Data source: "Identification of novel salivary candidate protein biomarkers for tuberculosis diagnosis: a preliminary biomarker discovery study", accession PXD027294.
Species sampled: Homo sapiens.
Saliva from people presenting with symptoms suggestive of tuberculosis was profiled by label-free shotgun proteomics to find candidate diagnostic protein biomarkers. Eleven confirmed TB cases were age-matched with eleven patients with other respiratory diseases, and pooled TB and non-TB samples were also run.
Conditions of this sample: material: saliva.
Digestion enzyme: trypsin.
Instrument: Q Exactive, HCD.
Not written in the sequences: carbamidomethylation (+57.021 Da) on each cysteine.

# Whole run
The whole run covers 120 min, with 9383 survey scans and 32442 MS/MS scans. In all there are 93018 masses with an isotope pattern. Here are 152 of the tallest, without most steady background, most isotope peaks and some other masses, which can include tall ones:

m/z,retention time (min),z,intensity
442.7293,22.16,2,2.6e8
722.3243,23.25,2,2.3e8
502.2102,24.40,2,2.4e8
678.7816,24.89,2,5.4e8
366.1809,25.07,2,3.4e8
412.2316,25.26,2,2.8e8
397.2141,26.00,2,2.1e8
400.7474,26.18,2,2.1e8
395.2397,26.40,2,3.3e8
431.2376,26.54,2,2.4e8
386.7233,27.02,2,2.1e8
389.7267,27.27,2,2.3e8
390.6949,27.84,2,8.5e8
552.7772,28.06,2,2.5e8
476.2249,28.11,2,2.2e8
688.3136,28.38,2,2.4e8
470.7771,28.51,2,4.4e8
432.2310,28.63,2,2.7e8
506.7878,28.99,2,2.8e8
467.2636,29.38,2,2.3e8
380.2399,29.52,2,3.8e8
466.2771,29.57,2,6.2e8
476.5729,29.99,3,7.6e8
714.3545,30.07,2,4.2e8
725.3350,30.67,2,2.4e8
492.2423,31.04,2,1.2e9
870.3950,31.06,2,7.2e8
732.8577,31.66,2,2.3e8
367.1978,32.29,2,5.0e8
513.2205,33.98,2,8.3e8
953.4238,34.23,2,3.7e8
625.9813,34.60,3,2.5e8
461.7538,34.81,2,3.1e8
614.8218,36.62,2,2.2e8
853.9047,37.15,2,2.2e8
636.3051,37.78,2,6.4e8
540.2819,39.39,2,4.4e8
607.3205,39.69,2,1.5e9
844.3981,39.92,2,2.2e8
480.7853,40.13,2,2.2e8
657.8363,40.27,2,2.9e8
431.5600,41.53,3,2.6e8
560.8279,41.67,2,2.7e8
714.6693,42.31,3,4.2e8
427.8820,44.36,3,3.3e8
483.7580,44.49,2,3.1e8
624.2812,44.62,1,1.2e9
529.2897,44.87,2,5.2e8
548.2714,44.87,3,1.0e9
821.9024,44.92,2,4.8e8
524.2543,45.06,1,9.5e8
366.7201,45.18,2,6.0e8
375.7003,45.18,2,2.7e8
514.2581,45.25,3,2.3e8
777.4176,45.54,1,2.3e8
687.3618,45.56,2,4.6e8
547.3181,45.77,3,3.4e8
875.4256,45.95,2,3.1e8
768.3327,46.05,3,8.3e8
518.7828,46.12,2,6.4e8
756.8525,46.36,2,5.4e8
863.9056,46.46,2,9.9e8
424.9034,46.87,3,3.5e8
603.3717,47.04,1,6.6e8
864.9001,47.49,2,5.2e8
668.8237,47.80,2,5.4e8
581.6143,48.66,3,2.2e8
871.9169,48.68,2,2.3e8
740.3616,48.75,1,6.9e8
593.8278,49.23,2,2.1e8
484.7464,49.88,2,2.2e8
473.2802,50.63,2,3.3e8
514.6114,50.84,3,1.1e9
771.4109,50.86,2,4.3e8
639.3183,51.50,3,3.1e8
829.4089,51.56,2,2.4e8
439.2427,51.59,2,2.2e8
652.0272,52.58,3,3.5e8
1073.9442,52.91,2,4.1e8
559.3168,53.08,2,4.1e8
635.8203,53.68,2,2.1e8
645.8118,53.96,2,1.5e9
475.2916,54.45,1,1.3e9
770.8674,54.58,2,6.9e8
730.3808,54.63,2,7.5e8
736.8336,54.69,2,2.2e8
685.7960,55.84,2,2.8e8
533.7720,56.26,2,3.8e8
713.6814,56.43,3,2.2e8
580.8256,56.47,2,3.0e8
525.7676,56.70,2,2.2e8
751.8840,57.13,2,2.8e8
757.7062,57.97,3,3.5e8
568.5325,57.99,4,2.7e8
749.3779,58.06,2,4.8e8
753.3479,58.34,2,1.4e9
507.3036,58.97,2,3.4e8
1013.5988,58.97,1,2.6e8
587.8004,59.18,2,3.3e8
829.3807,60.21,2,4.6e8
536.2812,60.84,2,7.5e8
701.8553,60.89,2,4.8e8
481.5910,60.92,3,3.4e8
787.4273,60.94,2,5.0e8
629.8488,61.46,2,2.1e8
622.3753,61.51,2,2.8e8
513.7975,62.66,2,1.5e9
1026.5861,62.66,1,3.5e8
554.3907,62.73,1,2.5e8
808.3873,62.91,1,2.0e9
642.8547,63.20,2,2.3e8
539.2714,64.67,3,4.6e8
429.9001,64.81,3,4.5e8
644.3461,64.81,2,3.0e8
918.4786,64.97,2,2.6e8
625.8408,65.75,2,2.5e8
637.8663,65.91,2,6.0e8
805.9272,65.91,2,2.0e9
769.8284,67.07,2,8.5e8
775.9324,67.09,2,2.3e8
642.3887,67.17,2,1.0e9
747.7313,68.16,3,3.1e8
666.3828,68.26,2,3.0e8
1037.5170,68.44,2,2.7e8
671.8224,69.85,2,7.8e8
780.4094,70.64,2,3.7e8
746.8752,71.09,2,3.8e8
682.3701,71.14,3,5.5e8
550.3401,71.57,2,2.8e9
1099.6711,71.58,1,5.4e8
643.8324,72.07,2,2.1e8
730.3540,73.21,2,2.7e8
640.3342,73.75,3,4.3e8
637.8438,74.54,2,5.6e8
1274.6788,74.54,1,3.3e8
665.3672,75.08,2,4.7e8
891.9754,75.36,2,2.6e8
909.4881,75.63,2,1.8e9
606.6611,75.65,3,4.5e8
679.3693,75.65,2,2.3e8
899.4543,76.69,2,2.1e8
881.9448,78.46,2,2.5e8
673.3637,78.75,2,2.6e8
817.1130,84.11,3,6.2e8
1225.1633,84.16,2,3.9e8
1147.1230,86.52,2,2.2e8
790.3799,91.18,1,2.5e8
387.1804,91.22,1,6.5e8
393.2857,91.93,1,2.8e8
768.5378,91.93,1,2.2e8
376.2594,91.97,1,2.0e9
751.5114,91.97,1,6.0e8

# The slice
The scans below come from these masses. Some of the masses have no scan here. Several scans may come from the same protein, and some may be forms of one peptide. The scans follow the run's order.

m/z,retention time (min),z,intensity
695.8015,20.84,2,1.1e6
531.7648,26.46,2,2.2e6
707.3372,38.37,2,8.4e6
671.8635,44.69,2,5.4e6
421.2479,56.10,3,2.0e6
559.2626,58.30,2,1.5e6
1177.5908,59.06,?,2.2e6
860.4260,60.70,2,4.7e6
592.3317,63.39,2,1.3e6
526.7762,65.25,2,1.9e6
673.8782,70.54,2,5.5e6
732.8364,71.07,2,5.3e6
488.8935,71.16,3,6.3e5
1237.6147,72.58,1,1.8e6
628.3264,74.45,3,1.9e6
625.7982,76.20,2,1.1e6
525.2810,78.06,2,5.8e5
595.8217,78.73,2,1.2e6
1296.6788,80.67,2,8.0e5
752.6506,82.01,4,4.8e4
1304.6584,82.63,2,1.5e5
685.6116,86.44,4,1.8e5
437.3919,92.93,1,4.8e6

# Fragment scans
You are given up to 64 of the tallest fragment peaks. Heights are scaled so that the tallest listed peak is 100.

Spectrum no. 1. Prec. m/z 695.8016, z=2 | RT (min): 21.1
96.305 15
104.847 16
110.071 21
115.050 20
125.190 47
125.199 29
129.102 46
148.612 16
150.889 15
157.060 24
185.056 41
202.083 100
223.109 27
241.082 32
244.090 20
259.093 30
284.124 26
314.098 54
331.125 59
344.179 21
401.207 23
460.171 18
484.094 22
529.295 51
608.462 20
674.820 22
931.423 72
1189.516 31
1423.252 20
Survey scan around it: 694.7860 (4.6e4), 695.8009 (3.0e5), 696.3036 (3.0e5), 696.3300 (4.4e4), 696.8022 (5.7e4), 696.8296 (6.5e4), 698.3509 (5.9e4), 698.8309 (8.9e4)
Candidates, best first: {"SNEEGSEEKGPEV": "high, 99%"}
Assignments: b2-NH3 185.056; b2 202.083; int. EE-H2O 241.082; int. NE 244.090; int. EE 259.093; int. GPE 284.124; b3-NH3 314.098; b3 331.125; y3 344.179; y4 401.207; b4 460.171; y5 529.295; y9 931.423; y11 1189.516

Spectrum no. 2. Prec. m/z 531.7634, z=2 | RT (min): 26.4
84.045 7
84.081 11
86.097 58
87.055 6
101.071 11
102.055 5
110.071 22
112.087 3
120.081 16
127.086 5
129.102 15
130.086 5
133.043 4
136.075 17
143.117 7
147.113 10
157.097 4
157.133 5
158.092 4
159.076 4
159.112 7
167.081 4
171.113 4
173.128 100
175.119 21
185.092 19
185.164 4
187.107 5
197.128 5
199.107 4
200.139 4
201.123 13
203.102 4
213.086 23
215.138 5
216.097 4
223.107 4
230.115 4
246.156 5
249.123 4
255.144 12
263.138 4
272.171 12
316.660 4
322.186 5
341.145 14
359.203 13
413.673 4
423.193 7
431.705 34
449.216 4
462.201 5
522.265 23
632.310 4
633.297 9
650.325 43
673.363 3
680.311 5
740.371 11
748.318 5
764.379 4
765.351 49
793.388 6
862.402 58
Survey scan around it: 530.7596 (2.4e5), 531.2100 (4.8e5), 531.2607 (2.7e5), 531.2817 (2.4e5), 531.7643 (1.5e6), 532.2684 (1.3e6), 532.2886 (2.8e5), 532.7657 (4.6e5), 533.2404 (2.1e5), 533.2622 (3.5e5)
Candidates, best first: {"SLPDQYSPR": "high, 99%"}
Assignments: imm Q-NH3 84.045; imm L/I 86.097; imm Q 101.071; imm R-NH3 112.087; imm Y 136.075; int. SP-CO 157.097; y1-NH3 158.092; int. SP-H2O 167.081; a2 173.128; y1 175.119; int. SP 185.092; b2 201.123; int. PD 213.086; y2-NH3 255.144; y2 272.171; y5-H2O²⁺ 316.660; int. PDQ 341.145; y3 359.203; y7-NH3²⁺ 423.193; y7²⁺ 431.705; y4 522.265; y5-H2O 632.310; y5-NH3 633.297; y5 650.325; y6-NH3 748.318; y6 765.351; y7 862.402

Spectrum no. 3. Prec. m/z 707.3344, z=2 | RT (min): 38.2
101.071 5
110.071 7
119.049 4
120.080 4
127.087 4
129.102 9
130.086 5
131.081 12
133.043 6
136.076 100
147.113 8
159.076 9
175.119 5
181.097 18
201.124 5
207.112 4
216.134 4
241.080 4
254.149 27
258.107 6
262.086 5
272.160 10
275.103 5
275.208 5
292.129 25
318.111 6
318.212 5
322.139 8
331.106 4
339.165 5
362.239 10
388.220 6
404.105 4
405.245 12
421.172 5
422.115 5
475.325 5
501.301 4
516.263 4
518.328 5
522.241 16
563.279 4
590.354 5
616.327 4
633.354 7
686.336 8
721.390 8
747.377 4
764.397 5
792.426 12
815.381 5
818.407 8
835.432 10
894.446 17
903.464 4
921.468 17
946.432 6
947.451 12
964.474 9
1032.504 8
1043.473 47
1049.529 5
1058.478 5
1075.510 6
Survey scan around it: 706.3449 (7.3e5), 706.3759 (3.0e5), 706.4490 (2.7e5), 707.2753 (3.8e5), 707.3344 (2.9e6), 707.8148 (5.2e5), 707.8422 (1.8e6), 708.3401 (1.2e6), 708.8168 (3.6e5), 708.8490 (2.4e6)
Candidates, best first: {"SAYQEAMDISK[Carbamyl]K": "medium, 80%", "other": "very low, 20%"}
Assignments: imm Q 101.071; y1-H2O 129.102; y1-NH3 130.086; a2 131.081; imm Y 136.076; y1 147.113; b2 159.076; int. AMD 318.111; y2 318.212; b3 322.139; y3-NH3 388.220; y3 405.245; int. YQE 421.172; y4-NH3 501.301; y4 518.328; y5-NH3 616.327; y5 633.354; y6 764.397; y7-NH3 818.407; y7 835.432; y8-NH3 947.451; y8 964.474; y9-NH3 1075.510

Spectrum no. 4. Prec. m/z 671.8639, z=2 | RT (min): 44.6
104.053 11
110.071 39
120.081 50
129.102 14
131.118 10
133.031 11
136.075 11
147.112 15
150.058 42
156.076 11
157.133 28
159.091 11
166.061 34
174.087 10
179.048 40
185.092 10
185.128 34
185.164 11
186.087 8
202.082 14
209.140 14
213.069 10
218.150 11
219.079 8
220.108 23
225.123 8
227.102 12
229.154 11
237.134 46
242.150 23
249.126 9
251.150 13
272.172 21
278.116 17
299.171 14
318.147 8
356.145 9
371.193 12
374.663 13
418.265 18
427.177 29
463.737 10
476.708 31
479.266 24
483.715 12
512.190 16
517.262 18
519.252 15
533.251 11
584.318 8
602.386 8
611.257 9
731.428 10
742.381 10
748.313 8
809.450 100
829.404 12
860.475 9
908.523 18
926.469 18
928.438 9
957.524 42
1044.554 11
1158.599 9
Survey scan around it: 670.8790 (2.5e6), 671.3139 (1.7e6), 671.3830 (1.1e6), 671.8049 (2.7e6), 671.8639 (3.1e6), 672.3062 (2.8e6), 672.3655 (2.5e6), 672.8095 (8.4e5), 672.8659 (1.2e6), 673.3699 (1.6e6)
Candidates, best first: {"IANSPEEAISLAK": "high, 99%"}
Assignments: y1-H2O 129.102; y1 147.112; a2 157.133; b2 185.128; y2 218.150; b3 299.171; int. PEE 356.145; y4 418.265; y9²⁺ 479.266; y6 602.386; y7 731.428; y8 860.475; y9 957.524; y10 1044.554; y11 1158.599

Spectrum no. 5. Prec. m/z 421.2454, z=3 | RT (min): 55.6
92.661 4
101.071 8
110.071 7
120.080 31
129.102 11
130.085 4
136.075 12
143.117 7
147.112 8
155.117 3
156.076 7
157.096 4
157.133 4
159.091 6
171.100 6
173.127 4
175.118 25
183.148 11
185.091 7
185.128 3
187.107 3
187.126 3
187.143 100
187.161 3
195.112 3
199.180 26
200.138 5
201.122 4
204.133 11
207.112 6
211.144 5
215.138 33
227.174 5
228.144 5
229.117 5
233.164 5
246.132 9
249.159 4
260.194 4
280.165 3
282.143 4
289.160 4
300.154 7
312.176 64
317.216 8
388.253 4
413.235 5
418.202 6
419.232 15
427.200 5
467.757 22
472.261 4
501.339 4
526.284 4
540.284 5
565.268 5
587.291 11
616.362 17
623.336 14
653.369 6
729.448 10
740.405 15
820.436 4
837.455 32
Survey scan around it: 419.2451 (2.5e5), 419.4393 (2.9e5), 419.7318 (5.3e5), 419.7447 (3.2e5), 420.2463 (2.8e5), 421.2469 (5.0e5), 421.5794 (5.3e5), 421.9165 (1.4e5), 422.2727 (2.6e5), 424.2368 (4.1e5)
Candidates, best first: {"TLLPPSLLDHR": "high, 99%"}
Assignments: imm H 110.071; int. PS-CO 157.096; int. SL-CO 173.127; y1 175.118; int. LP-CO 183.148; int. PS 185.091; a2 187.143; int. PP 195.112; int. LL-CO 199.180; int. SL 201.122; int. LP 211.144; b2 215.138; int. LL 227.174; int. LD 229.117; int. PPS 282.143; y2 312.176; y7²⁺ 419.232; y3 427.200; y8²⁺ 467.757; int. PSLLD 526.284; y4 540.284; int. PPSLLD 623.336; y5 653.369; y6 740.405; y7-NH3 820.436; y7 837.455

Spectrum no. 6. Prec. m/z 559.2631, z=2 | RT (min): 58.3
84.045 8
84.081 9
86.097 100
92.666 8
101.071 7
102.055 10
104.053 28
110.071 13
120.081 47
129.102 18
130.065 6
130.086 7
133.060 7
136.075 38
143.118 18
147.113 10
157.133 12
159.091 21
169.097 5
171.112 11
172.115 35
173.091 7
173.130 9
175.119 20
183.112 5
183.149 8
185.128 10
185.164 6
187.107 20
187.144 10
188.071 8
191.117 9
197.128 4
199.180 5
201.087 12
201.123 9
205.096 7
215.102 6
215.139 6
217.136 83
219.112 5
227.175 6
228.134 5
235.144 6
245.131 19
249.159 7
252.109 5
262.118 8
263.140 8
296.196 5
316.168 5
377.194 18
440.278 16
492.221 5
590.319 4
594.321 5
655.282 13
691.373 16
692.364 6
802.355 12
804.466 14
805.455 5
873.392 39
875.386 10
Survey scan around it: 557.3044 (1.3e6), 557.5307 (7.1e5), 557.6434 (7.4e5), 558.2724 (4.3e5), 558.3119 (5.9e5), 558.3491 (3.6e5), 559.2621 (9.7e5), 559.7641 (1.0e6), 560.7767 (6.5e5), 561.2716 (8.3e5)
Candidates, best first: {"MIAFYDMAR": "high, 99%"}
Assignments: imm L/I 86.097; imm M 104.053; imm F 120.081; imm Y 136.075; int. IA-CO 157.133; y1 175.119; int. IA 185.128; int. AF-CO 191.117; a2 217.136; int. AF 219.112; b2 245.131; b3 316.168; y3 377.194; y4 492.221; y5 655.282; y6 802.355; y7 873.392

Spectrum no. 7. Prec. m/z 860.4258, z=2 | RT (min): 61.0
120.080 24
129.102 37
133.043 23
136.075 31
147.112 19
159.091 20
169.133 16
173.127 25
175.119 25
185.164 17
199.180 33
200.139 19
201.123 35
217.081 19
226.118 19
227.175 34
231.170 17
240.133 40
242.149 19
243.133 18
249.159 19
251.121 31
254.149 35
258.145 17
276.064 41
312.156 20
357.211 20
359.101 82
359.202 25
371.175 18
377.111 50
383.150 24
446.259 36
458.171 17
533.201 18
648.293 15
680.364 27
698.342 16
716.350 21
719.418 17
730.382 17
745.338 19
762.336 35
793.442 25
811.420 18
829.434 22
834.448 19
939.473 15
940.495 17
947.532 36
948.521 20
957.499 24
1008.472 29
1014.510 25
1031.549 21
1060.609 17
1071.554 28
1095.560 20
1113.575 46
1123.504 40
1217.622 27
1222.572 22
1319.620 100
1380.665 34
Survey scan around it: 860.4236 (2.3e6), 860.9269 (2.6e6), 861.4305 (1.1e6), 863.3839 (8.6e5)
Candidates, best first: {"EKVETELQGVCDTVL": "high, 99%"}
Assignments: imm C(cam) 133.043; y2 231.170; b2-H2O 240.133; b2 258.145; b3 357.211; b6-H2O 698.342; b6 716.350; b13²⁺ 745.338; b7-H2O 811.420; b7 829.434; b8-H2O 939.473; b8 957.499; b9 1014.510; b10-H2O 1095.560; b10 1113.575

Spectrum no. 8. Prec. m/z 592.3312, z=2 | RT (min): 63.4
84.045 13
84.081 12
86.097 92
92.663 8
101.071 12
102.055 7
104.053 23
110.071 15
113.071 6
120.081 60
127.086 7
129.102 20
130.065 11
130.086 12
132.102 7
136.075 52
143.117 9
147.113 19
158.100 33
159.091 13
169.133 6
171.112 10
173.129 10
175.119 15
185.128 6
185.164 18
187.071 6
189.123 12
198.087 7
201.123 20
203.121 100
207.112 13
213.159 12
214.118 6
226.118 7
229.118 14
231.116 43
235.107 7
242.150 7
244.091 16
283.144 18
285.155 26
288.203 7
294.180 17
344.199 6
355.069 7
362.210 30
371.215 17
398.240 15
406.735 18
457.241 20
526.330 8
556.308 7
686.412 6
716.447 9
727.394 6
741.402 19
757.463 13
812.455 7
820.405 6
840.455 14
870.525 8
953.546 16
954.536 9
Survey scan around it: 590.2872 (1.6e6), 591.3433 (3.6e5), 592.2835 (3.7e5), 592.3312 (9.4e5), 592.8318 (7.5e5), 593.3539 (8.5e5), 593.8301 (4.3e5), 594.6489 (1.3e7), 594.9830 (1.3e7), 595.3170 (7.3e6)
Candidates, best first: {"MVLVNAVYFK": "high, 99%"}
Assignments: imm K-NH3 84.081; imm L/I 86.097; imm M 104.053; imm F 120.081; y1-H2O 129.102; y1-NH3 130.086; imm Y 136.075; int. AV-CO 143.117; y1 147.113; int. AV 171.112; int. VL-CO 185.164; a2 203.121; int. VL 213.159; int. VN 214.118; b2 231.116; int. VNA 285.155; y2 294.180; b3 344.199; int. LVNA 398.240; y3 457.241; y4 556.308; y6 741.402; y7 840.455; y8 953.546

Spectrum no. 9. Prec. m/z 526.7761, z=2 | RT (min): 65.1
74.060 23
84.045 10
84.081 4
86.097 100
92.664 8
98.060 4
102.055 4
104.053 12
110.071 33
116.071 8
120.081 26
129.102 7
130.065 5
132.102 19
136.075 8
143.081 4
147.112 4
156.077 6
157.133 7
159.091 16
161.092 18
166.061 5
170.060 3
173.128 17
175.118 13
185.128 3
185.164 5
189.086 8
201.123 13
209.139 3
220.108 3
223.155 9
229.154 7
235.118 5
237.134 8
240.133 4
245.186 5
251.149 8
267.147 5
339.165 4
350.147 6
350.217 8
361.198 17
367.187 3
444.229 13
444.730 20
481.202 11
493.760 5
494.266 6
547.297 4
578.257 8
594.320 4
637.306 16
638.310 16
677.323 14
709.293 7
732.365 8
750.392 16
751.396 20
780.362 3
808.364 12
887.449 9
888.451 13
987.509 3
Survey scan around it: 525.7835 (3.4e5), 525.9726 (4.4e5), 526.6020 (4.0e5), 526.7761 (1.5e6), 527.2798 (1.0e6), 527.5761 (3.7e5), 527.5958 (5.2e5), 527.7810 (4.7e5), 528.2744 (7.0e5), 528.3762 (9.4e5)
Candidates, best first: no confident match

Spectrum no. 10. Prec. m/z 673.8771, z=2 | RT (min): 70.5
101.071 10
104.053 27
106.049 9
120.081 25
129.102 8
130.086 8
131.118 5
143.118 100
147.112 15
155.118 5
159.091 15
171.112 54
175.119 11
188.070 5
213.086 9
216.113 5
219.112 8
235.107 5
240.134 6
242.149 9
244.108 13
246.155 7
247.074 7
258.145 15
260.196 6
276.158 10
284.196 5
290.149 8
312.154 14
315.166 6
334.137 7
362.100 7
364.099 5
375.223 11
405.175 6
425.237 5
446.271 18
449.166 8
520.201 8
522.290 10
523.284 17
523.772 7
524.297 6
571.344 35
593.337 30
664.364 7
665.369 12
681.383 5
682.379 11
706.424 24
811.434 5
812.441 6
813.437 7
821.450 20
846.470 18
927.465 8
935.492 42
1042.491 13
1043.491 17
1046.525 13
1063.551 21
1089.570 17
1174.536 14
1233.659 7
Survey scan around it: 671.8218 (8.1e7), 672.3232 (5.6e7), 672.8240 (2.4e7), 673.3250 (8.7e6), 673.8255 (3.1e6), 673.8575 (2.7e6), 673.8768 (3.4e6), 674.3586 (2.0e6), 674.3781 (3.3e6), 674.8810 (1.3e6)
Candidates, best first: {"LGLQNDLFSLAR": "high, 99%"}
Assignments: imm Q 101.071; imm F 120.081; a2 143.118; b2 171.112; y1 175.119; int. FS 235.107; int. LQ 242.149; y2 246.155; b3 284.196; y4 446.271; y5 593.337; y6 706.424; y7 821.450; y8 935.492; y9-NH3 1046.525; y9 1063.551; y11 1233.659

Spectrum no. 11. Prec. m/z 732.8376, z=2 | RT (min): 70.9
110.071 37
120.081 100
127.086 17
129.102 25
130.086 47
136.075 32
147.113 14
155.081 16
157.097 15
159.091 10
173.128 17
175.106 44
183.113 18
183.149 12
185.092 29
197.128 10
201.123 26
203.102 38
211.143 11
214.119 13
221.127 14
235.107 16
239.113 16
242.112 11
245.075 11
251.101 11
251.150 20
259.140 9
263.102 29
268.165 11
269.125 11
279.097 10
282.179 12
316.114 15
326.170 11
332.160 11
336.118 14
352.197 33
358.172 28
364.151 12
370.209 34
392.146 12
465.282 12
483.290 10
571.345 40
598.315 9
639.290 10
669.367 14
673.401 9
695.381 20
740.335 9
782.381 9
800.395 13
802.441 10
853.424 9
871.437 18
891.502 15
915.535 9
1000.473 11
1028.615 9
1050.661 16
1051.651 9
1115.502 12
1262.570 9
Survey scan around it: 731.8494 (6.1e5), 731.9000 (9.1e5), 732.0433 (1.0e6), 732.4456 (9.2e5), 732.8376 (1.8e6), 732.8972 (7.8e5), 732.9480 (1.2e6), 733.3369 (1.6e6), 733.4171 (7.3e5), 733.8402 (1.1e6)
Candidates, best first: {"TTFDEAMADLHTL": "high, 99%"}
Assignments: imm H 110.071; imm F 120.081; a2 175.106; b2-H2O 185.092; b2 203.102; int. DEA 316.114; b3-H2O 332.160; y3-H2O 352.197; int. TFD 364.151; y3 370.209; int. FDE 392.146; y4-H2O 465.282; y4 483.290; y5 598.315; y7-H2O 782.381; y7 800.395; y8-H2O 853.424; y8 871.437; y9 1000.473; y10 1115.502; y11 1262.570

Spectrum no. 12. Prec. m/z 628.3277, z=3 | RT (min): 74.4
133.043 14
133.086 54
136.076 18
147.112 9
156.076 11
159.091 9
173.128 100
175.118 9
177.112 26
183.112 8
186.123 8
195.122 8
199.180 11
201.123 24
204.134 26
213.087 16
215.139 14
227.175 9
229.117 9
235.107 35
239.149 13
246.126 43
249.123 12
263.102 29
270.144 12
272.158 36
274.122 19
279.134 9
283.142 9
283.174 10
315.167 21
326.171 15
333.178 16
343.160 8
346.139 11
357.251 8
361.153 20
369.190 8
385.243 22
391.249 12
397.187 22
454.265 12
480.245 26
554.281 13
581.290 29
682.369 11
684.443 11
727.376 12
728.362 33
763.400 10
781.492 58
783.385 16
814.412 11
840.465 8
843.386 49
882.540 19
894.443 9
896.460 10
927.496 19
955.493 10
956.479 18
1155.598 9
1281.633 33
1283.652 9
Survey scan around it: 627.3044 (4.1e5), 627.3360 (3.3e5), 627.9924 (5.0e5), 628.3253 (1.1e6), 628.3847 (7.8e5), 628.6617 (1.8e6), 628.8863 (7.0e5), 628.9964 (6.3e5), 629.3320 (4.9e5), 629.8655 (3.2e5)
Candidates, best first: {"SLCLKPDLLDFTFEGK": "high, 99%"}
Assignments: imm C(cam) 133.043; y1 147.112; a2 173.128; b2-H2O 183.112; y2-H2O 186.123; b2 201.123; y2 204.134; y3-H2O 315.167; int. PDL 326.171; y3 333.178; b3 361.153; int. LKPD 454.265; y4 480.245; int. PDLLD 554.281; y5 581.290; y6 728.362; b7 814.412; y7 843.386; b8 927.496; y8 956.479; b10 1155.598; y11 1281.633

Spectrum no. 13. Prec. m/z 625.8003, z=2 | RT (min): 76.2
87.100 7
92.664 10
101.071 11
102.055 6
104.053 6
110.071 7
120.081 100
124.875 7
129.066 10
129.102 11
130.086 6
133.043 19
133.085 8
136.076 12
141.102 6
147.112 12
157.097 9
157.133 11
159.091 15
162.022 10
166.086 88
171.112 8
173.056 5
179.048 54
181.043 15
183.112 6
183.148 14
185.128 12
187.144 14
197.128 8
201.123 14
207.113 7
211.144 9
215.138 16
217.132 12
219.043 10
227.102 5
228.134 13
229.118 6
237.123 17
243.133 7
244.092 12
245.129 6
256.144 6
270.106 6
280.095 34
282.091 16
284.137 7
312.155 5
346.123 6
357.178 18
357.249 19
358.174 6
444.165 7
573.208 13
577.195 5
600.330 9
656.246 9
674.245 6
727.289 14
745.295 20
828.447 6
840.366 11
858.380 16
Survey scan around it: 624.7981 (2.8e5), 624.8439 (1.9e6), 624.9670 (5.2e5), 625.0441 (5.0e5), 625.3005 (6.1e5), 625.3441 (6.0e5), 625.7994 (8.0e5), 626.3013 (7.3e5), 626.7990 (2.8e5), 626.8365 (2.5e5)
Candidates, best first: {"APWCETIVGAF": "medium, 70%", "other": "very low, 30%"}
Assignments: imm E 102.055; imm F 120.081; imm C(cam) 133.043; a2 141.102; imm W 159.091; y1 166.086; int. VGA 228.134; y2 237.123; b6-H2O 727.289; b6 745.295; b7-H2O 840.366; b7 858.380

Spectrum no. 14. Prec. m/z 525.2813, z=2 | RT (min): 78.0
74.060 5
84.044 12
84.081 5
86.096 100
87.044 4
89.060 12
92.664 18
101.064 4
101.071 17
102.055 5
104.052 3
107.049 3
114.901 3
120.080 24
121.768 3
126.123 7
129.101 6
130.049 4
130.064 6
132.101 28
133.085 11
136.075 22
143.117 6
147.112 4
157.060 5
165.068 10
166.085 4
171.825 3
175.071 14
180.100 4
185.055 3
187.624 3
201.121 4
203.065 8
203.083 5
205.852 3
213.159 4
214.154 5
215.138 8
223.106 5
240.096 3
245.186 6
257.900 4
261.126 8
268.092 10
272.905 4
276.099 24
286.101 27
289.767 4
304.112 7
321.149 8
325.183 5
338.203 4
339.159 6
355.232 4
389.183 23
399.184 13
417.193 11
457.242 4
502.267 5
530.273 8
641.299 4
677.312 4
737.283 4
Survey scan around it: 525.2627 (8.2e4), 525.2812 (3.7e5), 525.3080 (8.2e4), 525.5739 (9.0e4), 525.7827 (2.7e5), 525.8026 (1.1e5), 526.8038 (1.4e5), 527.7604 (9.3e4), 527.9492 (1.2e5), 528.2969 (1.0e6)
Candidates, best first: {"DSTLIM[Oxidation]QLL": "high, 99%"}
Assignments: imm T 74.060; imm Q-NH3 84.044; imm L/I 86.096; imm Q 101.071; imm M 104.052; y1 132.101; a2 175.071; b2-H2O 185.055; b2 203.065; y2 245.186; b3-H2O 286.101; b3 304.112; y3-H2O 355.232; int. IM[Oxidation]Q 389.183; b4-H2O 399.184; b4 417.193; y4-H2O 502.267; b5 530.273; b6 677.312

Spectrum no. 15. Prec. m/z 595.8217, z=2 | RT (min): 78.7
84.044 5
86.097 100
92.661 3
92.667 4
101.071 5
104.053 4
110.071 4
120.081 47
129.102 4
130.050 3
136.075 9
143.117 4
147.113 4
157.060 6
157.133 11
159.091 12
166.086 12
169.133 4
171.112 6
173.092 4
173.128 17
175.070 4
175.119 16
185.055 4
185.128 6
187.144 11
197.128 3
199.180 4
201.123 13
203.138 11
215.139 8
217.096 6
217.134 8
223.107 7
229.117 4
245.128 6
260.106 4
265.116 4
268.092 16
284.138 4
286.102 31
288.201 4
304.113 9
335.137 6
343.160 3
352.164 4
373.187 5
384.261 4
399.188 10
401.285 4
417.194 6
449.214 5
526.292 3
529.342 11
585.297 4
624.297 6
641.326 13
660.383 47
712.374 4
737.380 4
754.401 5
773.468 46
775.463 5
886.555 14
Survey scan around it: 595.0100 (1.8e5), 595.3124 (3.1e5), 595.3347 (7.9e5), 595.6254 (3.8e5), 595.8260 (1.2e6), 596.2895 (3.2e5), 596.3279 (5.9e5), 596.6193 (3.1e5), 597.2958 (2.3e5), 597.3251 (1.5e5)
Candidates, best first: {"LGLQNDLFSLA": "low, 60%", "other": "low, 40%"}
Assignments: imm Q-NH3 84.044; imm L/I 86.097; imm Q 101.071; imm F 120.081; a2 143.117; b2 171.112; y2-H2O 185.128; y2 203.138; int. NDL 343.160; b5 526.292; b6-NH3 624.297; b6 641.326; b7-NH3 737.380; b7 754.401

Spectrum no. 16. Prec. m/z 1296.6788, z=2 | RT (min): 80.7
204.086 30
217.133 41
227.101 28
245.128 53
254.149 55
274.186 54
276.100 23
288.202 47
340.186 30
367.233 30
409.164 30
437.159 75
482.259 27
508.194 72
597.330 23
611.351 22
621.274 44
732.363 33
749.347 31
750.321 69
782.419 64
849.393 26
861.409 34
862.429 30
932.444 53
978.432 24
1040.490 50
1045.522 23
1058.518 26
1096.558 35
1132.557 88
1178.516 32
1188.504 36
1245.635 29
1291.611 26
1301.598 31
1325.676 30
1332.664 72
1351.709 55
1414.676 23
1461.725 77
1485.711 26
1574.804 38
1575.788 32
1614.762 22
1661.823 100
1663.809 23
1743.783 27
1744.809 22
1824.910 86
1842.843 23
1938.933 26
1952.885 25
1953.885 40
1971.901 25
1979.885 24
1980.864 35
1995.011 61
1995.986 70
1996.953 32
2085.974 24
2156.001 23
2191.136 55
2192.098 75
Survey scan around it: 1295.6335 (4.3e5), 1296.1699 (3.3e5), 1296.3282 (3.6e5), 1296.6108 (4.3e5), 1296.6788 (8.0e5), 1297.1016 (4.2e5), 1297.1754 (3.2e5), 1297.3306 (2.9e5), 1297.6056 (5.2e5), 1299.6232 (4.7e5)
Candidates, best first: {"GVPFPVGLYSLESISLAENTQDVR at M+1": "high, 99%"}
Assignments: b3 254.149; y2 274.186; int. PVGL 367.233; b6 597.330; int. PFPVGL 611.351; y6 732.363; y7 861.409; y8 932.444; y9 1045.522; y10 1132.557; y11 1245.635; y12 1332.664; y13 1461.725; y14 1574.804; y15 1661.823; y16 1824.910; y18 1995.011; y20 2191.136

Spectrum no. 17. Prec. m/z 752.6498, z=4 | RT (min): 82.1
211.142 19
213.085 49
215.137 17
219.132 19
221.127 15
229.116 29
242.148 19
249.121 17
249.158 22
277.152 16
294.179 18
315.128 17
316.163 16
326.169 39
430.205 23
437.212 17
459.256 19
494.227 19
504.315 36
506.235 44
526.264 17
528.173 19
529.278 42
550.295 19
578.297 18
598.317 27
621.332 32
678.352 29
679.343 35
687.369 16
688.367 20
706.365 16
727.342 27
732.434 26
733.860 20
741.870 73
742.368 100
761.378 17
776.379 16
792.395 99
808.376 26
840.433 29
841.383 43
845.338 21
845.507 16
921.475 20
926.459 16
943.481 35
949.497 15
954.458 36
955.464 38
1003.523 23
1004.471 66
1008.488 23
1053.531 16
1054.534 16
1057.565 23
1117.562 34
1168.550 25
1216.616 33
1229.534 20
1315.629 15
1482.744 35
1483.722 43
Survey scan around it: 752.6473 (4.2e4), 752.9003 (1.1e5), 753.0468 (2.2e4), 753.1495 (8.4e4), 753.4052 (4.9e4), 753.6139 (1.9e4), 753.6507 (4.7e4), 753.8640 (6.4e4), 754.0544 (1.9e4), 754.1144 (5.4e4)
Candidates, best first: {"HIAQLAGN[Ammonia-loss]SDLILPVPAFNVINGGSHAGNK": "very low, 25%", "HIAQ[Ammonia-loss]LAGNSDLILPVPAFNVINGGSHAGNK": "very low, 10%", "other": "medium, 65%"}
Assignments under the best match: y5 526.264; y8 727.342; y15²⁺ 741.870; y15²⁺ M+1 742.368; y9 841.383; y10 954.458; y10 M+1 955.464; y11 1053.531; y11 M+1 1054.534; b12 1216.616; y15 1482.744

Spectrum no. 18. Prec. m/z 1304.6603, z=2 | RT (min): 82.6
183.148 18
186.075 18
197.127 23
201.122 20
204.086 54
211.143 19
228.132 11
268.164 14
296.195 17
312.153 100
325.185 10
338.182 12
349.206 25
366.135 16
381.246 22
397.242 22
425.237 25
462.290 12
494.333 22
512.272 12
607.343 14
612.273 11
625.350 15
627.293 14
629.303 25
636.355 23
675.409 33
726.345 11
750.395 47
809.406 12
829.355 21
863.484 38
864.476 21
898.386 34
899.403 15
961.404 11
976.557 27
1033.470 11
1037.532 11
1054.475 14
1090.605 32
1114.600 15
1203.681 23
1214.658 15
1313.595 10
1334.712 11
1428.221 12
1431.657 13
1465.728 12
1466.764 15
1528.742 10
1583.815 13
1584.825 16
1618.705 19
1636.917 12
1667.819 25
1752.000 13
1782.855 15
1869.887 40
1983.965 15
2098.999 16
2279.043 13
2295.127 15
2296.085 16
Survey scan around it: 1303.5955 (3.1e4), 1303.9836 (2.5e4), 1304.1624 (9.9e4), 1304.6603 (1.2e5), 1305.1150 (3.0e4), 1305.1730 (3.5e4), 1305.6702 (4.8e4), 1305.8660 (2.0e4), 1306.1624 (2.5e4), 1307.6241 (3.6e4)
Candidates, best first: unknown

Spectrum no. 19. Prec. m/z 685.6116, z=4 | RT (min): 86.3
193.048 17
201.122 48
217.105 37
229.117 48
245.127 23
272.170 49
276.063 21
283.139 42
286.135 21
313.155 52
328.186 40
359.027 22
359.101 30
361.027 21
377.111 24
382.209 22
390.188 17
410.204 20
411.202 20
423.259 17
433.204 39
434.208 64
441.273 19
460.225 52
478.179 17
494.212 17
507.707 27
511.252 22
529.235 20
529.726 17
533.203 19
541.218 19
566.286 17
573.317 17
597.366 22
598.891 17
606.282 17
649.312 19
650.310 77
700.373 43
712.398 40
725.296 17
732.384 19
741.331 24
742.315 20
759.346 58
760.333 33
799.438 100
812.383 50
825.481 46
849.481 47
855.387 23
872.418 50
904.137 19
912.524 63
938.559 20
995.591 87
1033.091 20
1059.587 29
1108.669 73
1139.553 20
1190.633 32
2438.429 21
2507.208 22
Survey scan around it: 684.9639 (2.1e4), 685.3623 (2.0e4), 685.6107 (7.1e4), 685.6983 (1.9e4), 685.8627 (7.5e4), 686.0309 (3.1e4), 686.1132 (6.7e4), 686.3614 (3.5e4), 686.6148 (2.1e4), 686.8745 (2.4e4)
Candidates, best first: {"EK[Carbamyl]VETELQGVCDTVLGLLDSHLIK": "low, 40%", "other": "low, 60%"}
Assignments: b2-H2O 283.139; int. CDT-H2O 359.101; int. CDT 377.111; b3-H2O 382.209; b4-H2O 511.252; y5 597.366; b11-NH3²⁺ 650.310; y6 712.398; b6-H2O 741.331; b6-NH3 742.315; b6 759.346; y7 825.481; y8 938.559; y9 995.591; y10 1108.669; b10-NH3 1139.553

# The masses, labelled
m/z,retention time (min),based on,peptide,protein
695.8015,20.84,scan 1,SNEEGSEEKGPEV,SFN
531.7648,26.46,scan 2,SLPDQYSPR,SULT2B1
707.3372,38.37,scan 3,SAYQEAMDISK[Carbamyl]K (uncertain),"SFN, if the peptide is right"
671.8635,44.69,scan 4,IANSPEEAISLAK,SFN
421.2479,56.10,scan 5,TLLPPSLLDHR,SULT2B1
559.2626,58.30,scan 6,MIAFYDMAR,ATP6V1A
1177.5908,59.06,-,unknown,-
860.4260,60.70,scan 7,EKVETELQGVCDTVL,SFN
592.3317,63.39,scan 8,MVLVNAVYFK,SERPINB2 (or a close relative)
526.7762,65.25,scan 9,unknown,-
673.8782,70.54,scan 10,LGLQNDLFSLAR,NPEPPS
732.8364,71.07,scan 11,TTFDEAMADLHTL,SFN
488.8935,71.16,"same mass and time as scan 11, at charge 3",TTFDEAMADLHTL,SFN
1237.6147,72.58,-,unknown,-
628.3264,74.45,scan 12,SLCLKPDLLDFTFEGK,NPEPPS (or a close relative)
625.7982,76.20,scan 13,APWCETIVGAF (uncertain),"SULT2B1, if the peptide is right"
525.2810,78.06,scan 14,DSTLIM[Oxidation]QLL,SFN (or a close relative)
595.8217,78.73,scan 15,LGLQNDLFSLA (uncertain),"NPEPPS, if the peptide is right"
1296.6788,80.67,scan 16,GVPFPVGLYSLESISLAENTQDVR at M+1,SULT2B1
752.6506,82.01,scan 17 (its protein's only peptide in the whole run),HIAQLAGN[Ammonia-loss]SDLILPVPAFNVINGGSHAGNK (only a guess),"ENO2, if the peptide is right (rests on one peptide)"
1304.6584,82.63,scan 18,unknown,-
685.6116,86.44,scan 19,EK[Carbamyl]VETELQGVCDTVLGLLDSHLIK (only a guess),"SFN, if the peptide is right"
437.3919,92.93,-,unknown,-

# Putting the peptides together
- Scans 1, 4, 7, 11 and 14: 5 peptides of 14-3-3 protein sigma (SFN, P31947). These scans cover residues 69-81, 86-100, 183-208 and 215-223 of its 248 residues. 1 of the peptides could also come from a close relative. Scans 3 and 19 may belong here too.
- Scans 2, 5 and 16: 3 peptides of Sulfotransferase 2B1 (SULT2B1, O00204). These scans cover residues 36-59, 112-120 and 258-268 of its 365 residues. Scan 13 may belong here too.
- Scans 10 and 12: 2 peptides of Puromycin-sensitive aminopeptidase (NPEPPS, P55786). These scans cover residues 64-79 and 616-627 of its 919 residues. 1 of the peptides could also come from a close relative. Scan 15 may belong here too.